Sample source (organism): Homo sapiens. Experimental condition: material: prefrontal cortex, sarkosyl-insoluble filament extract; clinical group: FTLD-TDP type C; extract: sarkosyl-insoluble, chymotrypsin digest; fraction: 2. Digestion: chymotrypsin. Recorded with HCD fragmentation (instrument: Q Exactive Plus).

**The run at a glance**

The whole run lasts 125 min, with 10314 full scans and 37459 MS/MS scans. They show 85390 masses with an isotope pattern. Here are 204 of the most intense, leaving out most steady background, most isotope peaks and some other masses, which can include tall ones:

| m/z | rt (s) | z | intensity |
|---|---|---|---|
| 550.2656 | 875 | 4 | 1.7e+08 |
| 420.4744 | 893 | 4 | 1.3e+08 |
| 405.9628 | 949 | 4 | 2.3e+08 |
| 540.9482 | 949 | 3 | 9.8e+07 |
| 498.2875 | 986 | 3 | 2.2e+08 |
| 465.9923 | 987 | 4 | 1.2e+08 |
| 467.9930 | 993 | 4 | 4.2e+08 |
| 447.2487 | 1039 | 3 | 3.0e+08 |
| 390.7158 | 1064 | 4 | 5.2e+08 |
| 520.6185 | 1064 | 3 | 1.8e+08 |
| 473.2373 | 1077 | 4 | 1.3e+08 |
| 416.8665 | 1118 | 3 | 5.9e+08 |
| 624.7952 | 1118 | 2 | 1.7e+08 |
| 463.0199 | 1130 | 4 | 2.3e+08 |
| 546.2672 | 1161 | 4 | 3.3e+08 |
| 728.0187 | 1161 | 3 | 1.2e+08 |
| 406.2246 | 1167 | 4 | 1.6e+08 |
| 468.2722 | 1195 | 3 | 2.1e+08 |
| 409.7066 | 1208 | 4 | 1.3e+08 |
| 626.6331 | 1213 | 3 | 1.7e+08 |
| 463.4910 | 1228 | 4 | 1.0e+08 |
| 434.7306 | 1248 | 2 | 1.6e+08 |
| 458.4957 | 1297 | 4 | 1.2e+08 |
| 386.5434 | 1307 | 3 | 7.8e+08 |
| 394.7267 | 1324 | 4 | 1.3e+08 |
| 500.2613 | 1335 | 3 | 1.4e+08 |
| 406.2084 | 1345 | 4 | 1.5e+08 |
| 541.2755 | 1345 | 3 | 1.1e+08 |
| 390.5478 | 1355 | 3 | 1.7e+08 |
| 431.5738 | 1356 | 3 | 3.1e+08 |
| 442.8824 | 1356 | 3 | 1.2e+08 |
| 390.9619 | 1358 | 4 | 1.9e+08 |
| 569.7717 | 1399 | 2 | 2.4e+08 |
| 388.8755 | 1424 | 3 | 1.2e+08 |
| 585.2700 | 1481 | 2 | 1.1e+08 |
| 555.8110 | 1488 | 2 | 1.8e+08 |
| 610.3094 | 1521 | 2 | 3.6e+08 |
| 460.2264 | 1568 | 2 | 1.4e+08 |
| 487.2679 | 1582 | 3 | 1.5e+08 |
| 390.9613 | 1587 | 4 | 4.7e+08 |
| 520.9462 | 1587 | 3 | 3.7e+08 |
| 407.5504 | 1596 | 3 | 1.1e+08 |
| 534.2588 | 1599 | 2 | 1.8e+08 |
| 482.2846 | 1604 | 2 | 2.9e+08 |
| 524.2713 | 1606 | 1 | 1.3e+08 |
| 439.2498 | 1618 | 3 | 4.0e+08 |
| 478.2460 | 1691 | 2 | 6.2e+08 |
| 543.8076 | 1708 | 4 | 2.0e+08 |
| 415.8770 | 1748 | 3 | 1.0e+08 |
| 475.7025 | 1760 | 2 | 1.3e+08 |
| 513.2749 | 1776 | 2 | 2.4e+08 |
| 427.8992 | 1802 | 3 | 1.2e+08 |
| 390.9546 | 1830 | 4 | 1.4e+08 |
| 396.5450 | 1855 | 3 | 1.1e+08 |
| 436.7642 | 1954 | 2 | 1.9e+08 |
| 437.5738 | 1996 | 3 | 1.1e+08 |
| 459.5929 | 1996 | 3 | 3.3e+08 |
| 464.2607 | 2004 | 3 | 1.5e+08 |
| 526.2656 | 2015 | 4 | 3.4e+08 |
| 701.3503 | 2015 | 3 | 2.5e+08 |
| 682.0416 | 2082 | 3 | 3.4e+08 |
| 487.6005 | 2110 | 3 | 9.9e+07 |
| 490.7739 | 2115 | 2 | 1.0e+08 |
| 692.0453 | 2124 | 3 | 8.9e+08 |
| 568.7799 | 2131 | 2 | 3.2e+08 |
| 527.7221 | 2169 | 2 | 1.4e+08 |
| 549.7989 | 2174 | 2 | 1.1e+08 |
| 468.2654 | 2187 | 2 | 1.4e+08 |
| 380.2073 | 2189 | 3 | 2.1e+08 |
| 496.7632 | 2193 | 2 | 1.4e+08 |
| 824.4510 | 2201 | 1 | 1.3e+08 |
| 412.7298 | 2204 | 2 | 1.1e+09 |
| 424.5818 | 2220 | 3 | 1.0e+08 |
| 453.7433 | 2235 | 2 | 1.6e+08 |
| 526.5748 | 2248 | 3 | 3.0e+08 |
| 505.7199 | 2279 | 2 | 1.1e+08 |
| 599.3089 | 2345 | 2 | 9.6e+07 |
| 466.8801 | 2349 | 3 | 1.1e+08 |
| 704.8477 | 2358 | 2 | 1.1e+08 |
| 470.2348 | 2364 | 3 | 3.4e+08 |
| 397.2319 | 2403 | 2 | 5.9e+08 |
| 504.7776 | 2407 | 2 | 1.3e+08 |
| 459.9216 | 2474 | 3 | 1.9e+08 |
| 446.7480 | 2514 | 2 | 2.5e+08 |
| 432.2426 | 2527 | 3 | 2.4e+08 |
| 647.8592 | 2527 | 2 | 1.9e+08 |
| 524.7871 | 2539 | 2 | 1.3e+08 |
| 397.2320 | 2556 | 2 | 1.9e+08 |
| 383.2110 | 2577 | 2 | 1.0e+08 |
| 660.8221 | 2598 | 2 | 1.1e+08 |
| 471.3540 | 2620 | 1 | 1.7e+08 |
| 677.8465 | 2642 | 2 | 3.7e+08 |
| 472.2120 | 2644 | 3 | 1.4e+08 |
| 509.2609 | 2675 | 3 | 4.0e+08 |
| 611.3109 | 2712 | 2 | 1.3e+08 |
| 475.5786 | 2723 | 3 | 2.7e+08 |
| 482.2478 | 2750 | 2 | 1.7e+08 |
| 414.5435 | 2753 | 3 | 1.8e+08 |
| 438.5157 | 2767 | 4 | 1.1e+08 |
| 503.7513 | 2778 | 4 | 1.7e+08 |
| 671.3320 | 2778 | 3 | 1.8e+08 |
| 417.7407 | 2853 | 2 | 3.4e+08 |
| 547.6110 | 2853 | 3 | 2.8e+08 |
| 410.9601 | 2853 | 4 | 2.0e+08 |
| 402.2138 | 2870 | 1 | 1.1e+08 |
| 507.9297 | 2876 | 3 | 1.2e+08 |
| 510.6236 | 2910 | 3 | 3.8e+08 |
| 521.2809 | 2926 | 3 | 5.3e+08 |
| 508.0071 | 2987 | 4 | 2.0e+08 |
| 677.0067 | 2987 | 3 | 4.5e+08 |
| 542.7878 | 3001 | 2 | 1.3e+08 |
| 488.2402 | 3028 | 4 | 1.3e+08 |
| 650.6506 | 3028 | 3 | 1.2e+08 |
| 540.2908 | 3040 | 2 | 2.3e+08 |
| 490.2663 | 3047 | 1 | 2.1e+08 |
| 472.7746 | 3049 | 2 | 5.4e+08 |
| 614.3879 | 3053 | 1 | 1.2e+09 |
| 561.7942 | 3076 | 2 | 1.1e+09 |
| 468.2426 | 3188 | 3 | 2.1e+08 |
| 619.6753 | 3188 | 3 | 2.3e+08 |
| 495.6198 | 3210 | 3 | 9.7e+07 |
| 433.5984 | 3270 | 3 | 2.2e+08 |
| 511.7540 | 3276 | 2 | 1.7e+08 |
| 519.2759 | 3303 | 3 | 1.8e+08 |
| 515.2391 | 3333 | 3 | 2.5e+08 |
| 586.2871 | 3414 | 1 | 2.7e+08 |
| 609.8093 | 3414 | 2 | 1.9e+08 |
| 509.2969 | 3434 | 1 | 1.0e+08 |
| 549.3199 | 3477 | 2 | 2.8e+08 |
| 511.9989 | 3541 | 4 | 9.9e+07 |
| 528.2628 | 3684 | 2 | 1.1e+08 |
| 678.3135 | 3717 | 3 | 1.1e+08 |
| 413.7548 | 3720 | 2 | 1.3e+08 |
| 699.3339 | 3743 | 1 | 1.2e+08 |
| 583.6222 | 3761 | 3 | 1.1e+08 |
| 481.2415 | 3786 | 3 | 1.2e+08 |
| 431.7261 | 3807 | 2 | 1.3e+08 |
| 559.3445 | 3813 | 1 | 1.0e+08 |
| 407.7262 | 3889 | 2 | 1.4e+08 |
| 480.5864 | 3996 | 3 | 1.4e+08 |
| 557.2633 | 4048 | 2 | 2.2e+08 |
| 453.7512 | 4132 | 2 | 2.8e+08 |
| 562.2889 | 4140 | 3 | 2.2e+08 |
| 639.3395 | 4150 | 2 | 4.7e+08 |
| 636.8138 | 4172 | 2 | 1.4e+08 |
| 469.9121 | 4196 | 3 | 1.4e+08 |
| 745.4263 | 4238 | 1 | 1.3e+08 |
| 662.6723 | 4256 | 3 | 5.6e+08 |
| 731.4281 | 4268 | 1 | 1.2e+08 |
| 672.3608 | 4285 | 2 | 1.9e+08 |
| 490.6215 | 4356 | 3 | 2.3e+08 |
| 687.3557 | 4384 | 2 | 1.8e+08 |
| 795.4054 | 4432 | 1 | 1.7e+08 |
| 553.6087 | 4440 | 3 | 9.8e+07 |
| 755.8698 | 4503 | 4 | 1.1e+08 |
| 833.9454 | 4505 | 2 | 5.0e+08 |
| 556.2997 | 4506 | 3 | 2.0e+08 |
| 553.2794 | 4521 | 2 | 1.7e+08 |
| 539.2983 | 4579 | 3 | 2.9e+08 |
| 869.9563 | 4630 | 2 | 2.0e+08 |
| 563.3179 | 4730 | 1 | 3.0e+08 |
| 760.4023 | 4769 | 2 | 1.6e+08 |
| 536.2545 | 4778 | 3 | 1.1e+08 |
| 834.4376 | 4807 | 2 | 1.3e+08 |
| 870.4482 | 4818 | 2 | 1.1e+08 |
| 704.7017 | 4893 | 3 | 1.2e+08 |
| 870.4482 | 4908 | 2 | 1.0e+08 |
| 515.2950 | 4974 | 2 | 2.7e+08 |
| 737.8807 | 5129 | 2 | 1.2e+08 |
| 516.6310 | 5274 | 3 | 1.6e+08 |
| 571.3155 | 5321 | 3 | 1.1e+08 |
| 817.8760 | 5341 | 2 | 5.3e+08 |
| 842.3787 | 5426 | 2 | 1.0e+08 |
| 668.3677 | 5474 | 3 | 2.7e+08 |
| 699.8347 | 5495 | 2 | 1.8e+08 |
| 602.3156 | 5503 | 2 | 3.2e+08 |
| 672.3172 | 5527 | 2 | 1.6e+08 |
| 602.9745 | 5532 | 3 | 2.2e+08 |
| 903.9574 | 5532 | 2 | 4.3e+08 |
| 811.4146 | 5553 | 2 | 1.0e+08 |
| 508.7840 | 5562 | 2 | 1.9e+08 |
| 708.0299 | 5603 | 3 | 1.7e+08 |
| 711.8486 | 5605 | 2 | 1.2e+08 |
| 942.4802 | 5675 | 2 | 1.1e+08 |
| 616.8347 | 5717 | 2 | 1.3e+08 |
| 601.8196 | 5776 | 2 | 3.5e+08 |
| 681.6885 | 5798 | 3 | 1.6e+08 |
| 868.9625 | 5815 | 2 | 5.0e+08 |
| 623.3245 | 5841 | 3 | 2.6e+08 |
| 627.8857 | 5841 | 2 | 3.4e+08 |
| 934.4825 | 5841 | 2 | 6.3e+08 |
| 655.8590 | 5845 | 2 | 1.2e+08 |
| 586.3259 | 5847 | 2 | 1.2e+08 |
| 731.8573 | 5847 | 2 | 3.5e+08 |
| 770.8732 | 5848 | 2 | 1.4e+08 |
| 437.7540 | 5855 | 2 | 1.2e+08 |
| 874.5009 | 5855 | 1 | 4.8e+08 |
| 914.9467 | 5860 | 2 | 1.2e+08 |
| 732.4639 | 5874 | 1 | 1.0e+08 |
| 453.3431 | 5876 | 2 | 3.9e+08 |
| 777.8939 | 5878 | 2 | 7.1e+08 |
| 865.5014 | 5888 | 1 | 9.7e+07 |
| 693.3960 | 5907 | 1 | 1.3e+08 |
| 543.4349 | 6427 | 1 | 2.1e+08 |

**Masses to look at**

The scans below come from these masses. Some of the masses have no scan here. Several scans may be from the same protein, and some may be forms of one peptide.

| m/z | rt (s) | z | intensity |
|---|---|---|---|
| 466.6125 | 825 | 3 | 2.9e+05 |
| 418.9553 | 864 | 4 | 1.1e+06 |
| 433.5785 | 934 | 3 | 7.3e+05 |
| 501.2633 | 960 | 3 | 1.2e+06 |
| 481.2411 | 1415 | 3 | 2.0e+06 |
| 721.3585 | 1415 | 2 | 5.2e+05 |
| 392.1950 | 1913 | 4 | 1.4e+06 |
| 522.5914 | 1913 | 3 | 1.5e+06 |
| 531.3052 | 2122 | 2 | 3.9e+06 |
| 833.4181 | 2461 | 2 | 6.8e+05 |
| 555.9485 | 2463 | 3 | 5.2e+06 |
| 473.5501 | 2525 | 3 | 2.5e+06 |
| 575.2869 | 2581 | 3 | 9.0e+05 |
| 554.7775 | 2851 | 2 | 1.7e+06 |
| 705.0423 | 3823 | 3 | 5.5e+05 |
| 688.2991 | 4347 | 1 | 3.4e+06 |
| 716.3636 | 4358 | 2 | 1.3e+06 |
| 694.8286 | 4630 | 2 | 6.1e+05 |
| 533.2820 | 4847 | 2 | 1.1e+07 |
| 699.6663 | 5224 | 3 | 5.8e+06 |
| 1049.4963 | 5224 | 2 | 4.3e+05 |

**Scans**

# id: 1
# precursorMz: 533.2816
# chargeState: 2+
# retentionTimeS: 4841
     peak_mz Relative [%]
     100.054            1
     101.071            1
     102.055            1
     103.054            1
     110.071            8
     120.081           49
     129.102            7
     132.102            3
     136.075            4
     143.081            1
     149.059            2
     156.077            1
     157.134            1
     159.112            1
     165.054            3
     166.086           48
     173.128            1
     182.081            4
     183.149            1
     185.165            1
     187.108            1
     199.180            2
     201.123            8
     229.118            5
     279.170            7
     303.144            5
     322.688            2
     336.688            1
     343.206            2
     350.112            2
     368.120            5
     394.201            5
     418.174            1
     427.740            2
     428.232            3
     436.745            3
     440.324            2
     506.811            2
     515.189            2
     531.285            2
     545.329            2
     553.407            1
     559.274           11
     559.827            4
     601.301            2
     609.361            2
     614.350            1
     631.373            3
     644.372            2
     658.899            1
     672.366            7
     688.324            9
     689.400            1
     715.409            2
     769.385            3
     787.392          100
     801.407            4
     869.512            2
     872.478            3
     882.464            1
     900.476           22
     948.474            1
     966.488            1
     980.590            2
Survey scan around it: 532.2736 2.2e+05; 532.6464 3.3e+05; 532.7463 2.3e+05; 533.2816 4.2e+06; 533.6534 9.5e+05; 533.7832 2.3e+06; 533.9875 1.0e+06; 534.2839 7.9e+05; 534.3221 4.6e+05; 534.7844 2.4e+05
Identified fragments:
166.09  y1
279.17  y2
394.20  y3
966.49  y8
187.11  b2
343.21  b3
672.37  b6
336.69  b6²⁺
787.39  b7
900.48  b8
948.47  y8-H2O
769.39  b7-H2O
882.46  b8-H2O
159.11  a2
644.37  a6
872.48  a8
201.12  ID-CO internal
229.12  ID internal
102.06  E immonium
120.08  F immonium
Peptide: VSRSEIDLF 0.98
Source protein: Annexin A5 (ANXA5, P08758)

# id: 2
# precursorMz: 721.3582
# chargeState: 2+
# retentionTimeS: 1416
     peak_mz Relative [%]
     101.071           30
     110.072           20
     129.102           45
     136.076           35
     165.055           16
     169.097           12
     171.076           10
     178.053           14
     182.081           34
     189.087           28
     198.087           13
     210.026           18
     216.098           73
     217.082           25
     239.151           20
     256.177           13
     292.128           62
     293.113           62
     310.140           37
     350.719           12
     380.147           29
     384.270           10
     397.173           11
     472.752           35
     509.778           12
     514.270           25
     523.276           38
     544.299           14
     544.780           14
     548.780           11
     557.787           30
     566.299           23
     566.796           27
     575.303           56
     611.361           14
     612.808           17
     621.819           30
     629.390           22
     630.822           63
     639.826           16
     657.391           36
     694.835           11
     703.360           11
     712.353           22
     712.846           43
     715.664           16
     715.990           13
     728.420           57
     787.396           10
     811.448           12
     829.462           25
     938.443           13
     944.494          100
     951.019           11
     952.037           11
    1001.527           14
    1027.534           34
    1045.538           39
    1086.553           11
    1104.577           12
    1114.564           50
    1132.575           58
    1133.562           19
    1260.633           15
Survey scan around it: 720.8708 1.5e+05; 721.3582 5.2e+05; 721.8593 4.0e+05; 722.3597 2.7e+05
Identified fragments:
182.08  y1
310.14  y2
397.17  y3
256.18  b2
384.27  b3
544.30  b4
657.39  b5
728.42  b6
829.46  b7
944.49  b8
472.75  b8²⁺
1045.54  b9
523.28  b9²⁺
1132.58  b10
566.80  b10²⁺
1260.63  b11
630.82  b11²⁺
292.13  y2-H2O
293.11  y2-NH3
380.15  y3-NH3
239.15  b2-NH3
811.45  b7-H2O
1027.53  b9-H2O
514.27  b9-H2O²⁺
1114.56  b10-H2O
557.79  b10-H2O²⁺
621.82  b11-H2O²⁺
629.39  a5
1104.58  a10
712.35  p-H2O²⁺
712.85  p-NH3²⁺
171.08  TS-H2O internal
189.09  TS internal
198.09  SQ-H2O internal
216.10  SQ internal
217.08  TD internal
101.07  Q immonium
136.08  Y immonium
Peptide: VRKC(cam)IATDTSQY 0.99
Source protein: Myotubularin-related protein 10 (MTMR10, Q9NXD2)

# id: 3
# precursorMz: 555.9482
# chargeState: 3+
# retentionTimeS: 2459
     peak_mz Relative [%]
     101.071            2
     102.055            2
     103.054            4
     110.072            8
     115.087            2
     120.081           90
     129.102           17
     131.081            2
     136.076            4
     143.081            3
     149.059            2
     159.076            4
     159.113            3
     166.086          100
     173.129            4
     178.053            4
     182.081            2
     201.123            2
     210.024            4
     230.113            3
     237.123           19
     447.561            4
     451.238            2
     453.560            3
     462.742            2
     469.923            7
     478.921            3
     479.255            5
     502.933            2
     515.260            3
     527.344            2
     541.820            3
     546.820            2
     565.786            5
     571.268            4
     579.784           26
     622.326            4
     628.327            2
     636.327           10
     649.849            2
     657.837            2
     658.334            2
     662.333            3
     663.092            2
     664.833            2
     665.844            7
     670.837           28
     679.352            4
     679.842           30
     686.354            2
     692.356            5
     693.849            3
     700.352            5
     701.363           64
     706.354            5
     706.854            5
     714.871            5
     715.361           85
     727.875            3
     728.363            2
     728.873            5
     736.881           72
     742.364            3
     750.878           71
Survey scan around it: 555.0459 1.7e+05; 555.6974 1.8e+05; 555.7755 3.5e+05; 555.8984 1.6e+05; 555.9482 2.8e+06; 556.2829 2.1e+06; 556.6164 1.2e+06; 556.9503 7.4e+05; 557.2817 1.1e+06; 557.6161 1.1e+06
Identified fragments:
166.09  y1
237.12  y2
451.24  b8²⁺
515.26  b9²⁺
579.78  b10²⁺
636.33  b11²⁺
679.84  b12²⁺
715.36  b13²⁺
750.88  b14²⁺
571.27  b10-NH3²⁺
670.84  b12-H2O²⁺
706.35  b13-H2O²⁺
742.36  b14-NH3²⁺
115.09  AA-CO internal
131.08  SA-CO internal
143.08  AA internal
159.08  SA internal
173.13  IS-CO internal
201.12  IS internal
230.11  SAA internal
101.07  Q immonium
102.06  E immonium
120.08  F immonium
706.85  b13-H2O²⁺ M+1
Peptide: TSRSNAQRQEISAAF 0.99
Source protein: Annexin A5 (ANXA5, P08758)

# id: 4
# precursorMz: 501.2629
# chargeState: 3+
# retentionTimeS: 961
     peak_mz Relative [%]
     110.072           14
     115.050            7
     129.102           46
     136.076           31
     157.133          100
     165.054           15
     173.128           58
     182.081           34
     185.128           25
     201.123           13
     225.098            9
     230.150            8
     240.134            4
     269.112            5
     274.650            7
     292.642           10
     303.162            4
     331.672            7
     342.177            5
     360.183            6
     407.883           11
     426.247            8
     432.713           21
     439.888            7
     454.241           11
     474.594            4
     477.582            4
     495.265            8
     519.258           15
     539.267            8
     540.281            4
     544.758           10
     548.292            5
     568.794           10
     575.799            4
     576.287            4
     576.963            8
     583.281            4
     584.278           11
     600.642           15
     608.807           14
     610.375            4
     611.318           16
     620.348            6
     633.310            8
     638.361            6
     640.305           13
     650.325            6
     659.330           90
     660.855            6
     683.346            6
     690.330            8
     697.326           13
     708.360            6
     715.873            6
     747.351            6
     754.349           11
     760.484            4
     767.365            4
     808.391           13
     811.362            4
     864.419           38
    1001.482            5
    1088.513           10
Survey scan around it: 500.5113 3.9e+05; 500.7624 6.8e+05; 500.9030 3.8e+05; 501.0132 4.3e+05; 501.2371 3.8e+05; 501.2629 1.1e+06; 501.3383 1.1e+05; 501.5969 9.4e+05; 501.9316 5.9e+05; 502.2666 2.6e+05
Identified fragments:
182.08  y1
767.37  y6
864.42  y7
432.71  y7²⁺
1001.48  y8
1088.51  y9
544.76  y9²⁺
608.81  y10²⁺
659.33  y11²⁺
439.89  y11³⁺
715.87  y12²⁺
477.58  y12³⁺
185.13  b2
638.36  b6
611.32  b11²⁺
660.86  b12²⁺
650.33  y11-H2O²⁺
620.35  b6-H2O
157.13  a2
225.10  SH internal
230.15  TK internal
454.24  TKSH internal
584.28  PQRSD internal
683.35  PQRSDV internal
110.07  H immonium
136.08  Y immonium
Peptide: AITKSHPQRSDVY 0.99
Source protein: Myotubularin-related protein 10 (MTMR10, Q9NXD2)

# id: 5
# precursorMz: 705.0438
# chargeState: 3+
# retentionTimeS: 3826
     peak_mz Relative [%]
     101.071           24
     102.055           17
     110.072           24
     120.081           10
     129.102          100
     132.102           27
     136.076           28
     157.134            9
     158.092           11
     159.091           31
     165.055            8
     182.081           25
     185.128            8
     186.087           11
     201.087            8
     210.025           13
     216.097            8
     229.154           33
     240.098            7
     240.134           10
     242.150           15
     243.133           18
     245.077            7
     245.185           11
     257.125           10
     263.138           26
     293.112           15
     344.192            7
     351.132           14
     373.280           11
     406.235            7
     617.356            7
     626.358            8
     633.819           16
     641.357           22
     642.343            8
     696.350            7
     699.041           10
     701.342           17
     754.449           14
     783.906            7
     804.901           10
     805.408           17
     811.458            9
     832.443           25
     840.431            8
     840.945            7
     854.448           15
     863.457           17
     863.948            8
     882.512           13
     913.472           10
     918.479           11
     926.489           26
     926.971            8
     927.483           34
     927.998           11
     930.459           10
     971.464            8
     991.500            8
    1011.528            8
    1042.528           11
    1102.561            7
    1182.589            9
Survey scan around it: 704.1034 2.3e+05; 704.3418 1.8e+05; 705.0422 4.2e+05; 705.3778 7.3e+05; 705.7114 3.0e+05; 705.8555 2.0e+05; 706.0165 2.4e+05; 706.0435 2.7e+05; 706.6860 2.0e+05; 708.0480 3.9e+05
Identified fragments:
132.10  y1
245.19  y2
373.28  y3
832.44  y7
1102.56  y10
185.13  b2
641.36  b6
754.45  b7
811.46  b8
406.24  b8²⁺
882.51  b9
1011.53  b10
1182.59  b12
991.50  b19²⁺
157.13  a2
699.04  p-H2O³⁺
242.15  LGA internal
344.19  SQK internal
101.07  Q immonium
102.06  E immonium
Peptide: LAKAEQLGAEGNVDESQKIL 0.99
Source protein: Putative RNA-binding protein Luc7-like 1 (LUC7L, Q9NQ29)

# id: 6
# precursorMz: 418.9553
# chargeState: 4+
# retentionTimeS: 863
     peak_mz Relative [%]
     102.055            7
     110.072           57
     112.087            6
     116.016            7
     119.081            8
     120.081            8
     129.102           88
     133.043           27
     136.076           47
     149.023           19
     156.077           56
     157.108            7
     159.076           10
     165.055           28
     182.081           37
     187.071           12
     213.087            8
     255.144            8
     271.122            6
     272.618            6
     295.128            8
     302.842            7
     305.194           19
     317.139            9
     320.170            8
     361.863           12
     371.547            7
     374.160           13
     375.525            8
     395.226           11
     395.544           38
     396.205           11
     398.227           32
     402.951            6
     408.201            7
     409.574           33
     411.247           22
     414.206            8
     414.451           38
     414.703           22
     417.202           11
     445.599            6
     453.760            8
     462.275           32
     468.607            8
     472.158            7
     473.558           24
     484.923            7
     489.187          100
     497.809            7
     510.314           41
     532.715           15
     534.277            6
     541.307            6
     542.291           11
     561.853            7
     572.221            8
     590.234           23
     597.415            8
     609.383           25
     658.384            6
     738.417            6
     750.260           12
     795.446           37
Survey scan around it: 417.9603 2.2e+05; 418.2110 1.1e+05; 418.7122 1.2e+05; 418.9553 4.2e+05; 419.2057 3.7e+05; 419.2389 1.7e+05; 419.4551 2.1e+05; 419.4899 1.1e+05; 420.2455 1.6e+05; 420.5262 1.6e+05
Identified fragments:
156.08  y1
255.14  y2
411.25  y3
510.31  y4
609.38  y5
305.19  y5²⁺
795.45  y7
398.23  y7²⁺
462.28  y8²⁺
542.29  y9²⁺
361.86  y9³⁺
395.54  y10³⁺
317.14  b2
374.16  b3
489.19  b4
590.23  b5
750.26  b6
532.72  b9²⁺
473.56  b12³⁺
453.76  y8-NH3²⁺
472.16  b4-NH3
572.22  b5-H2O
414.45  p-H2O⁴⁺
414.70  p-NH3⁴⁺
159.08  GE-CO internal
187.07  GE internal
102.06  E immonium
110.07  H immonium
112.09  R-NH3 immonium
133.04  C(cam) immonium
Peptide: RC(cam)GDTC(cam)KGEVVRVH 0.99
Source protein: Actin-binding LIM protein 3 (ABLIM3, O94929)

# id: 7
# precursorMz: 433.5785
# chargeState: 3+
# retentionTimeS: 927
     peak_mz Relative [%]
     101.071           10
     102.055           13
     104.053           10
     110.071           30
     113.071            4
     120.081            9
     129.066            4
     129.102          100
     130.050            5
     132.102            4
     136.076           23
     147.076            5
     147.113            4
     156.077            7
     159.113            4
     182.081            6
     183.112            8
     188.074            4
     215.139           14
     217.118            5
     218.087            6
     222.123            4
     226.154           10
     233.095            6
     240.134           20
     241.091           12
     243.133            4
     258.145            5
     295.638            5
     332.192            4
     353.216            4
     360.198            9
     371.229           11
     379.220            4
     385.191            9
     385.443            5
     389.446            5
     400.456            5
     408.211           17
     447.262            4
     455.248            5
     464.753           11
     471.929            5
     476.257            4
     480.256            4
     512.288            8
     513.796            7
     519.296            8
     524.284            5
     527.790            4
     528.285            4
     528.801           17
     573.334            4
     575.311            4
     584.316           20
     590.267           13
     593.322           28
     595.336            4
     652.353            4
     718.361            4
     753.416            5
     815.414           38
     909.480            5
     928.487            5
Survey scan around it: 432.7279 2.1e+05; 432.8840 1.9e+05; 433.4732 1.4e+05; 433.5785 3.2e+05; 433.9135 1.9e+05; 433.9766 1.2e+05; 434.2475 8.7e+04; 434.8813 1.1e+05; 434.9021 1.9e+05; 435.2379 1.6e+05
Identified fragments:
182.08  y1
590.27  y4
295.64  y4²⁺
718.36  y5
815.41  y6
408.21  y6²⁺
464.75  y7²⁺
528.80  y8²⁺
593.32  y9²⁺
243.13  b2
371.23  b3
584.32  y9-H2O²⁺
353.22  b3-H2O
215.14  a2
102.06  E immonium
110.07  H immonium
136.08  Y immonium
Peptide: IEKLPKHRDY 0.99
Source protein: STAM-binding protein (STAMBP, O95630)

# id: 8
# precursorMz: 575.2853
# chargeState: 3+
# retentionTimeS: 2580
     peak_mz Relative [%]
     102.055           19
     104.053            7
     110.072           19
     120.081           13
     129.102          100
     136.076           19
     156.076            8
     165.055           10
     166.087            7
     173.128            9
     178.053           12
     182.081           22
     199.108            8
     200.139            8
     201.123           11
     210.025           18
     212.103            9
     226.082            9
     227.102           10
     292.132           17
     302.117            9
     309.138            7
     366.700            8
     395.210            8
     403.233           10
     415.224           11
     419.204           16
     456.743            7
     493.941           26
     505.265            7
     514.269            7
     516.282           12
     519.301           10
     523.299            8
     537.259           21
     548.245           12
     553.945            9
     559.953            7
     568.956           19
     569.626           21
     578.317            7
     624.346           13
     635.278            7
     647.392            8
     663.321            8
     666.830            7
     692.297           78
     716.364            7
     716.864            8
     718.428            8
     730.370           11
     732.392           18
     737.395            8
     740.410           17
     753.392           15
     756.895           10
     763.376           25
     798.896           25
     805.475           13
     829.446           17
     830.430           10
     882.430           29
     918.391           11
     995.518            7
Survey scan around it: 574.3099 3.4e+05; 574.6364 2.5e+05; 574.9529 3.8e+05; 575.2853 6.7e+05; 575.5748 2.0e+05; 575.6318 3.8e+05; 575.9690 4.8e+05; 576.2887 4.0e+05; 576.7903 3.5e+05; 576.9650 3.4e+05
Identified fragments:
292.13  y2
519.30  y4
647.39  y5
718.43  y6
403.23  y7²⁺
516.28  y9²⁺
419.20  b3
548.25  b4
635.28  b5
692.30  b6
918.39  b8
666.83  b12²⁺
716.36  b13²⁺
309.14  b5-H2O²⁺
568.96  p-H2O³⁺
102.06  E immonium
120.08  F immonium
716.86  b13²⁺ M+1
Peptide: RFDESGPESAKKVC(cam)L with an M+1 precursor 0.99
Source protein: Myotubularin-related protein 10 (MTMR10, Q9NXD2)

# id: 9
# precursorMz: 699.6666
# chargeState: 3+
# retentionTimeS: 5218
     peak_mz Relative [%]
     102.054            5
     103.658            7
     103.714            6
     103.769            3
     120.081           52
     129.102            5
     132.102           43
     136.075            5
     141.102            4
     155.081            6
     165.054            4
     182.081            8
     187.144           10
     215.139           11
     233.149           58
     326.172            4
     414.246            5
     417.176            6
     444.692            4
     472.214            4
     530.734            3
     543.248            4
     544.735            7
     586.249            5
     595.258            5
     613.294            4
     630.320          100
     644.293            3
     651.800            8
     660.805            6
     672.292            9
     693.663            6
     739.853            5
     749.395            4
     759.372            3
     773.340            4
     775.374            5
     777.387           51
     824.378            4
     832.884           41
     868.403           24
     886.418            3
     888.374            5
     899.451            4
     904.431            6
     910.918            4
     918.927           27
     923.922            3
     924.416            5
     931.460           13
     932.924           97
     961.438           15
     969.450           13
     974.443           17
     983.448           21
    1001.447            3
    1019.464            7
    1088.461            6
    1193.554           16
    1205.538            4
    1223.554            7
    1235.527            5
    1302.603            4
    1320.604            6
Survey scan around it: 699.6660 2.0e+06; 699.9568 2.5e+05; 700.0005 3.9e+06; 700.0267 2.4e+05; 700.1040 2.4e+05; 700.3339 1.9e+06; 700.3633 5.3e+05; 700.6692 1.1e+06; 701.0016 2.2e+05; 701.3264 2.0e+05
Identified fragments:
132.10  y1
233.15  y2
904.43  y8
1019.46  y9
1223.55  y11
1320.60  y12
660.81  y12²⁺
414.25  b4
630.32  b6
777.39  b7
931.46  b9
1193.55  b11
739.85  b13²⁺
775.37  b14²⁺
832.88  b15²⁺
868.40  b16²⁺
932.92  b17²⁺
983.45  b18²⁺
215.14  y2-H2O
886.42  y8-H2O
1001.45  y9-H2O
1205.54  y11-H2O
1302.60  y12-H2O
651.80  y12-H2O²⁺
613.29  b6-NH3
759.37  b7-H2O
824.38  b15-NH3²⁺
923.92  b17-H2O²⁺
924.42  b17-NH3²⁺
974.44  b18-H2O²⁺
749.40  a7
693.66  p-H2O³⁺
155.08  PG internal
417.18  DFPG internal
472.21  DERA internal
102.05  E immonium
120.08  F immonium
Peptide: RGTVTDFPGFDERADAETL 0.99
Source protein: Annexin A5 (ANXA5, P08758)

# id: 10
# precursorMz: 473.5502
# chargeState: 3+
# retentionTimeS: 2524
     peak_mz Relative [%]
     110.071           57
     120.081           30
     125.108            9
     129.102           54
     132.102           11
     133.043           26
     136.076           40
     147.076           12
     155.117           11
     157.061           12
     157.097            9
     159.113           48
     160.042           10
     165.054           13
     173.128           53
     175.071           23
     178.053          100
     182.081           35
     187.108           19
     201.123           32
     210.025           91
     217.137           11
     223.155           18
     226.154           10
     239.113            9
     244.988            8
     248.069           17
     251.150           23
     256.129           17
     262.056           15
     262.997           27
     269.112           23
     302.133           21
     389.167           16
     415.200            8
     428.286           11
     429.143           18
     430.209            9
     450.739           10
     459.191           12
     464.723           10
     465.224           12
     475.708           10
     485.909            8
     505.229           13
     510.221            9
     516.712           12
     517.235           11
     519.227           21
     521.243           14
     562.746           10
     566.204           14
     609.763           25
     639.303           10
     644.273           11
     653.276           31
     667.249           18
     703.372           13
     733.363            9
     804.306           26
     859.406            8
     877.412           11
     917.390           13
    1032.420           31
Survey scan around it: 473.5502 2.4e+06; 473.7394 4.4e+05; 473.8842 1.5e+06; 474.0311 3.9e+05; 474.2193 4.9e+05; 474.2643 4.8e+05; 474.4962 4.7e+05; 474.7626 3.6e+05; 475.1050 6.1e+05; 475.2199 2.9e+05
Identified fragments:
182.08  y1
269.11  y2
429.14  y3
566.20  y4
667.25  y5
804.31  y6
917.39  y7
1032.42  y8
516.71  y8²⁺
609.76  y10²⁺
653.28  y11²⁺
201.12  b2
644.27  y11-H2O²⁺
173.13  a2
302.13  SVD internal
389.17  SSVD internal
110.07  H immonium
133.04  C(cam) immonium
136.08  Y immonium
Peptide: LSSVDLHTHC(cam)SY 0.99
Source protein: STAM-binding protein (STAMBP, O95630) (or a close relative)

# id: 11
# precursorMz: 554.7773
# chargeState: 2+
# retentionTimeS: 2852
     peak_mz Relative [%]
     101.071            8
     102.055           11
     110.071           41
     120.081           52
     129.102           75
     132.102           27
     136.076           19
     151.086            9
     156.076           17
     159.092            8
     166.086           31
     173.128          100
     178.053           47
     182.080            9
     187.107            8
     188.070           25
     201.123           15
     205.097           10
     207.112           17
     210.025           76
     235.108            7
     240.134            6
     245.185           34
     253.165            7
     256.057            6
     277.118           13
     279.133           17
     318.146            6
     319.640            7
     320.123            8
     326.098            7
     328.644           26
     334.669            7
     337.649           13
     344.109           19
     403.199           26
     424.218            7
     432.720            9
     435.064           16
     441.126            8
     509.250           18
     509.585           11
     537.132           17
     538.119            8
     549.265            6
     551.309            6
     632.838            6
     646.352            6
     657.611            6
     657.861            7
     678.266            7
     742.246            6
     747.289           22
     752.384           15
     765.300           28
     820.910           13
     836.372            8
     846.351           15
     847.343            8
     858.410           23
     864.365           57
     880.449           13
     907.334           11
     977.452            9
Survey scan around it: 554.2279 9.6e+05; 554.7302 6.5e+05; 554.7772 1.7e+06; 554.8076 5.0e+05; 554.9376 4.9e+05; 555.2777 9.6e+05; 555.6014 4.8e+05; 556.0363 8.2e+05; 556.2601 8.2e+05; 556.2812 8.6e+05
Identified fragments:
132.10  y1
245.19  y2
678.27  b5
765.30  b6
864.37  b7
977.45  b8
747.29  b6-H2O
846.35  b7-H2O
847.34  b7-NH3
836.37  a7
101.07  Q immonium
Peptide: KC(cam)QTC(cam)SVIL 0.90
Source protein: Actin-binding LIM protein 3 (ABLIM3, O94929)

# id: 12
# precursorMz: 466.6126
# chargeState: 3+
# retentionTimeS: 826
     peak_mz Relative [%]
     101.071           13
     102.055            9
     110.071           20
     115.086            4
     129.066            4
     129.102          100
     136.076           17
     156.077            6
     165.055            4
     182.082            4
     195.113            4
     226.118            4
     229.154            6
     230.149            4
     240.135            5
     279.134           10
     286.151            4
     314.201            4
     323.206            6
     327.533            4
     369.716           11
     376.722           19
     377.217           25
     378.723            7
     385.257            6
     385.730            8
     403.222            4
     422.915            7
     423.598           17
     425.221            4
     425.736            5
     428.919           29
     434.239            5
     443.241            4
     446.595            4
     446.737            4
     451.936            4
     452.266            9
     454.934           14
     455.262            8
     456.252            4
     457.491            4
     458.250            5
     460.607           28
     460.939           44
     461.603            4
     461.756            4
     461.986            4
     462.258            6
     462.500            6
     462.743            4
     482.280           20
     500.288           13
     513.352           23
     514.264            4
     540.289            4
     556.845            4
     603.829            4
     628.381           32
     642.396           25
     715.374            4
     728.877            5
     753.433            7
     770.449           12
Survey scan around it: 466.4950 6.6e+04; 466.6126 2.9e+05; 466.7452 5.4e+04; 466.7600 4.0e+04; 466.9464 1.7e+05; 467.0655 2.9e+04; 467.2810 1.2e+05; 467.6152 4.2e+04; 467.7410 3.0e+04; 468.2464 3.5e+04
Identified fragments:
229.15  y2
385.26  y3
513.35  y4
642.40  y5
770.45  y6
385.73  y6²⁺
556.85  y9²⁺
423.60  y10³⁺
286.15  b2
500.29  b4
628.38  b5
378.72  b6²⁺
443.24  b7²⁺
753.43  y6-NH3
376.72  y6-H2O²⁺
377.22  y6-NH3²⁺
482.28  b4-H2O
369.72  b6-H2O²⁺
434.24  b7-H2O²⁺
102.06  a1
460.61  p-H2O³⁺
460.94  p-NH3³⁺
230.15  TK internal
101.07  Q immonium
Peptide: ERLTKQEKRPL 0.99
Source protein: Very-long-chain (3R)-3-hydroxyacyl-CoA dehydratase 3 (HACD3, Q9P035)

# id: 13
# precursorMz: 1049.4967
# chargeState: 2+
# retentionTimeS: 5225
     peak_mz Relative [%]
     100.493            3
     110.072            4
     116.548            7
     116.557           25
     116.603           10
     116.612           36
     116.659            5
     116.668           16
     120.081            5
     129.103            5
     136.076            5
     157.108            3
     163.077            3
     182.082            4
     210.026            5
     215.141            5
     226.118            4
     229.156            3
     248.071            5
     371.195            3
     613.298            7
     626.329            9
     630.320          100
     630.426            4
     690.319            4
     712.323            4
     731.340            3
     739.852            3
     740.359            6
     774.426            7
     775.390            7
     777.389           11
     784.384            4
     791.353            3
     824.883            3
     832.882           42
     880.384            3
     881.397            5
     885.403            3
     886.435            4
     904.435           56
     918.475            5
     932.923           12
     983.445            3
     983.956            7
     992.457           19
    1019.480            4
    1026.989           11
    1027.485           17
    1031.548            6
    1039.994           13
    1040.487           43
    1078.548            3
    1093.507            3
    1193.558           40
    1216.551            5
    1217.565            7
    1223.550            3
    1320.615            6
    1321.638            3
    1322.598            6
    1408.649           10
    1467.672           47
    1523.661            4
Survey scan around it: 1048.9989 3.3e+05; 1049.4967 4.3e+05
Identified fragments:
775.39  y7
904.44  y8
1223.55  y11
1320.62  y12
1467.67  y13
630.32  b6
777.39  b7
1193.56  b11
1322.60  b12
739.85  b13²⁺
832.88  b15²⁺
932.92  b17²⁺
983.45  b18²⁺
215.14  y2-H2O
886.44  y8-H2O
613.30  b6-NH3
731.34  b13-NH3²⁺
1039.99  p-H2O²⁺
1040.49  p-NH3²⁺
120.08  F immonium
740.36  b13²⁺ M+1
Peptide: RGTVTDFPGFDERADAETL with an M+1 precursor 0.99
Source protein: Annexin A5 (ANXA5, P08758)

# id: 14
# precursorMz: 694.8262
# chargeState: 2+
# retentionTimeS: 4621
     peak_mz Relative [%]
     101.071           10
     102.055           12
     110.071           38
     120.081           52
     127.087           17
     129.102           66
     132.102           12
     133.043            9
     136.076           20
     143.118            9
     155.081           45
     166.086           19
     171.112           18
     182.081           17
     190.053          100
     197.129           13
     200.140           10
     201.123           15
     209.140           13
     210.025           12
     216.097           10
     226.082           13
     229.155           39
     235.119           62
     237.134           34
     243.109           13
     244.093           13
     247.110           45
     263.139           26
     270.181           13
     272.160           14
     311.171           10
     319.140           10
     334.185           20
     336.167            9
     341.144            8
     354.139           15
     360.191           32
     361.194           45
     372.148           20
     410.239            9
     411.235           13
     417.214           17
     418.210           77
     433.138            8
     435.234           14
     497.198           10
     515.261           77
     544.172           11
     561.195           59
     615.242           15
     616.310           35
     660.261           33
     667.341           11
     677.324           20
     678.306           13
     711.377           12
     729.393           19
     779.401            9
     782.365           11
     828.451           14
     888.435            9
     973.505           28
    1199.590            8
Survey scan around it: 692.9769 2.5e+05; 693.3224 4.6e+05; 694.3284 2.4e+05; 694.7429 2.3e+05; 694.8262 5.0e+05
Identified fragments:
182.08  y1
418.21  y3
515.26  y4
616.31  y5
729.39  y6
828.45  y7
1199.59  y10
190.05  b1
433.14  b3
561.20  b4
660.26  b5
263.14  y2-H2O
711.38  y6-H2O
497.20  b4-CH4SO
544.17  b4-NH3
334.19  PHV internal
336.17  TPH internal
354.14  ENQ-H2O internal
372.15  ENQ internal
435.23  TPHV internal
101.07  Q immonium
102.06  E immonium
110.07  H immonium
136.08  Y immonium
Peptide: (ac)-M(ox)ENQVLTPHVY 0.99
Source protein: Very-long-chain (3R)-3-hydroxyacyl-CoA dehydratase 3 (HACD3, Q9P035)

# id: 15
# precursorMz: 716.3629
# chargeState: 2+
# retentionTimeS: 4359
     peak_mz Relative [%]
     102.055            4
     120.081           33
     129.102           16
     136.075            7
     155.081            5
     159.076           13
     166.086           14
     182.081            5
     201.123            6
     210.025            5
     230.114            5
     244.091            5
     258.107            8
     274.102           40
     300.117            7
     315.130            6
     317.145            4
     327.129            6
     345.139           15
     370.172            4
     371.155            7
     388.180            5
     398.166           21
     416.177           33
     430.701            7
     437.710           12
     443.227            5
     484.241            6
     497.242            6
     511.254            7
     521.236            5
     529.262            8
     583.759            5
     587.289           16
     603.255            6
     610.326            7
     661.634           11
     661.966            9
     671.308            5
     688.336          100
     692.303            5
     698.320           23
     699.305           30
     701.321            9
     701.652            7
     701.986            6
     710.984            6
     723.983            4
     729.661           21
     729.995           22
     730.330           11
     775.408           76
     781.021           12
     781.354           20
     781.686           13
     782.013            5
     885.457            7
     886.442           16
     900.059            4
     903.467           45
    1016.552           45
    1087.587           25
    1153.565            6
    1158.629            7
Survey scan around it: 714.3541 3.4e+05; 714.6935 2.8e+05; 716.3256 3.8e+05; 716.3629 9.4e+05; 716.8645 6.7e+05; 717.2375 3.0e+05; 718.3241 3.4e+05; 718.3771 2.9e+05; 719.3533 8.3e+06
Identified fragments:
166.09  y1
775.41  y6
903.47  y7
1016.55  y8
1087.59  y9
1158.63  y10
159.08  b2
274.10  b3
345.14  b4
416.18  b5
529.26  b6
1153.57  b11
885.46  y7-H2O
886.44  y7-NH3
443.23  y7-H2O²⁺
327.13  b4-H2O
398.17  b5-H2O
511.25  b6-H2O
317.15  a4
388.18  a5
244.09  DQ internal
258.11  DAA internal
315.13  GDAA internal
497.24  QPRD internal
610.33  PRDQL internal
120.08  F immonium
Peptide: TGDAAIQPRDQLF 0.99
Source protein: Putative GTP-binding protein 6 (GTPBP6, O43824)

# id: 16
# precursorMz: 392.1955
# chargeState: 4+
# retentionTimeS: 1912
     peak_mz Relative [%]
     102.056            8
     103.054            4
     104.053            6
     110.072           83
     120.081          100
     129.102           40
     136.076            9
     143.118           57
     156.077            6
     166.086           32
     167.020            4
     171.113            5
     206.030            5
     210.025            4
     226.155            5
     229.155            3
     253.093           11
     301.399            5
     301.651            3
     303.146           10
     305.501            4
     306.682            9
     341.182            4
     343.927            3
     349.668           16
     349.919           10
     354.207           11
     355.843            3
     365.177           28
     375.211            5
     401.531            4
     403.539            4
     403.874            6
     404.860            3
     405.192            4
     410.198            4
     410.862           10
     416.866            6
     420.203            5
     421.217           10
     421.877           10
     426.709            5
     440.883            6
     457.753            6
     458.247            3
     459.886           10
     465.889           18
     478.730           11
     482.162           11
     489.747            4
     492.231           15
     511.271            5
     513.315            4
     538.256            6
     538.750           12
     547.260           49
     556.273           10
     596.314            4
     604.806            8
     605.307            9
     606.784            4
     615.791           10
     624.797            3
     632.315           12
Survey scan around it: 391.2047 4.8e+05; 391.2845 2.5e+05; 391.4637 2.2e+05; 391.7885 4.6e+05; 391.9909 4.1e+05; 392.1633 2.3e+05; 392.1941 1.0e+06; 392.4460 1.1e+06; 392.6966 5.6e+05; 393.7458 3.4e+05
Identified fragments:
166.09  y1
303.15  y2
301.65  y5²⁺
457.75  y7²⁺
305.50  y7³⁺
420.20  y10³⁺
465.89  y11³⁺
349.67  y11⁴⁺
171.11  b2
632.32  b11²⁺
421.88  b11³⁺
405.19  b4-H2O
143.12  a2
253.09  HD internal
482.16  HDND internal
110.07  H immonium
120.08  F immonium
349.92  y11⁴⁺ M+1
Peptide: GLHDNDRRLADHF 0.90
Source protein: Putative RNA-binding protein Luc7-like 1 (LUC7L, Q9NQ29) (or a close relative)

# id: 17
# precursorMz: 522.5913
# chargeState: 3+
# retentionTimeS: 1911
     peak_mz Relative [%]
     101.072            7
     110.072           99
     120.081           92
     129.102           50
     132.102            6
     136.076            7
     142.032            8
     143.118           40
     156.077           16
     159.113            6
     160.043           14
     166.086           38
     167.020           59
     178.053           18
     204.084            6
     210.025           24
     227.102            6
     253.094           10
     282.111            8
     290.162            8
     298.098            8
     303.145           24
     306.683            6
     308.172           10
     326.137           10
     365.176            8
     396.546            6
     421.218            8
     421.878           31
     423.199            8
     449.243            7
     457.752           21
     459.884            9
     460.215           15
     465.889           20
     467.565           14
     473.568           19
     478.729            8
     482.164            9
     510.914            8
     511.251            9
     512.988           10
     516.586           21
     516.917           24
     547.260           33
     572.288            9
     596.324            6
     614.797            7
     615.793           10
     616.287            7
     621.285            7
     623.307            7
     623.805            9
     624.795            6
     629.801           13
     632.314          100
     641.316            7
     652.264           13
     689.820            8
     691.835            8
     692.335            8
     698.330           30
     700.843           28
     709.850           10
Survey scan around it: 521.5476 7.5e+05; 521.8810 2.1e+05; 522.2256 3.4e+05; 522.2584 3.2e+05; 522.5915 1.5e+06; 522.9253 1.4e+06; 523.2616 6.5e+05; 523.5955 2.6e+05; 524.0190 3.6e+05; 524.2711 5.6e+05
The same neutral mass as scan 16, at another charge and at about the same time. Recurring here: scan 16's b11²⁺, y1, y2, y7²⁺ and y11³⁺.
Identified fragments:
166.09  y1
303.15  y2
457.75  y7²⁺
572.29  y9²⁺
629.80  y10²⁺
698.33  y11²⁺
465.89  y11³⁺
308.17  b3
423.20  b4
652.26  b6
632.31  b11²⁺
700.84  b12²⁺
449.24  y7-NH3²⁺
621.29  y10-NH3²⁺
689.82  y11-NH3²⁺
290.16  b3-H2O
623.31  b11-H2O²⁺
623.81  b11-NH3²⁺
691.84  b12-H2O²⁺
692.34  b12-NH3²⁺
143.12  a2
516.59  p-H2O³⁺
516.92  p-NH3³⁺
253.09  HD internal
482.16  HDND internal
110.07  H immonium
120.08  F immonium
Peptide: GLHDNDRRLADHF 0.99
Source protein: Putative RNA-binding protein Luc7-like 1 (LUC7L, Q9NQ29) (or a close relative)

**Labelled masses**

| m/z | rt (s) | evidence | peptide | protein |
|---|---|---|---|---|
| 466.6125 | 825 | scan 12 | ERLTKQEKRPL | HACD3 |
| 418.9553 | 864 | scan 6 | RC(cam)GDTC(cam)KGEVVRVH | ABLIM3 |
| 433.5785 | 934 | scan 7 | IEKLPKHRDY | STAMBP |
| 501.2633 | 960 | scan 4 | AITKSHPQRSDVY | MTMR10 |
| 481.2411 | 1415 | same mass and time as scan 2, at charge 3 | VRKC(cam)IATDTSQY | MTMR10 |
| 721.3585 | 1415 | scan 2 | VRKC(cam)IATDTSQY | MTMR10 |
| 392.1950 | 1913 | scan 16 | GLHDNDRRLADHF | LUC7L (or a close relative) |
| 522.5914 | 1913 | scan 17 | GLHDNDRRLADHF | LUC7L (or a close relative) |
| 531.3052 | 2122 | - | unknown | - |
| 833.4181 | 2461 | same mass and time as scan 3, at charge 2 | TSRSNAQRQEISAAF | ANXA5 |
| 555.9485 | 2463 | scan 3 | TSRSNAQRQEISAAF | ANXA5 |
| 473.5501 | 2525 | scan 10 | LSSVDLHTHC(cam)SY | STAMBP (or a close relative) |
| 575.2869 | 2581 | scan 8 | RFDESGPESAKKVC(cam)L with an M+1 precursor | MTMR10 |
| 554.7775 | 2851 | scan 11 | KC(cam)QTC(cam)SVIL | ABLIM3 |
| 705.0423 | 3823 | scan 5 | LAKAEQLGAEGNVDESQKIL | LUC7L |
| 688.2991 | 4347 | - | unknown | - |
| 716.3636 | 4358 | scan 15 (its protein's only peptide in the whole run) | TGDAAIQPRDQLF | GTPBP6 (rests on one peptide) |
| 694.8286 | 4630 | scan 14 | (ac)-M(ox)ENQVLTPHVY | HACD3 |
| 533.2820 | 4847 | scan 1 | VSRSEIDLF | ANXA5 |
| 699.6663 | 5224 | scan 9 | RGTVTDFPGFDERADAETL | ANXA5 |
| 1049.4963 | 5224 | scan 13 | RGTVTDFPGFDERADAETL with an M+1 precursor | ANXA5 |

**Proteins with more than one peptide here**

- Scans 1, 3, 9 and 13: 3 peptides of Annexin A5 (ANXA5, P08758). These scans cover residues 6-24, 43-57 and 274-282 of its 320 residues.
- Scans 2, 4 and 8: 3 peptides of Myotubularin-related protein 10 (MTMR10, Q9NXD2). These scans cover residues 51-62, 147-161 and 316-328 of its 777 residues.
- Scans 5, 16 and 17: 2 peptides of Putative RNA-binding protein Luc7-like 1 (LUC7L, Q9NQ29). These scans cover residues 137-156 and 198-210 of its 371 residues. 1 of the peptides could also come from a close relative.
- Scans 6 and 11: 2 peptides of Actin-binding LIM protein 3 (ABLIM3, O94929). These scans cover residues 25-38 and 177-185 of its 683 residues.
- Scans 7 and 10: 2 peptides of STAM-binding protein (STAMBP, O95630). These scans cover residues 71-80 and 344-355 of its 424 residues. 1 of the peptides could also come from a close relative.
- Scans 12 and 14: 2 peptides of Very-long-chain (3R)-3-hydroxyacyl-CoA dehydratase 3 (HACD3, Q9P035). These scans cover residues 1-11 and 91-101 of its 362 residues.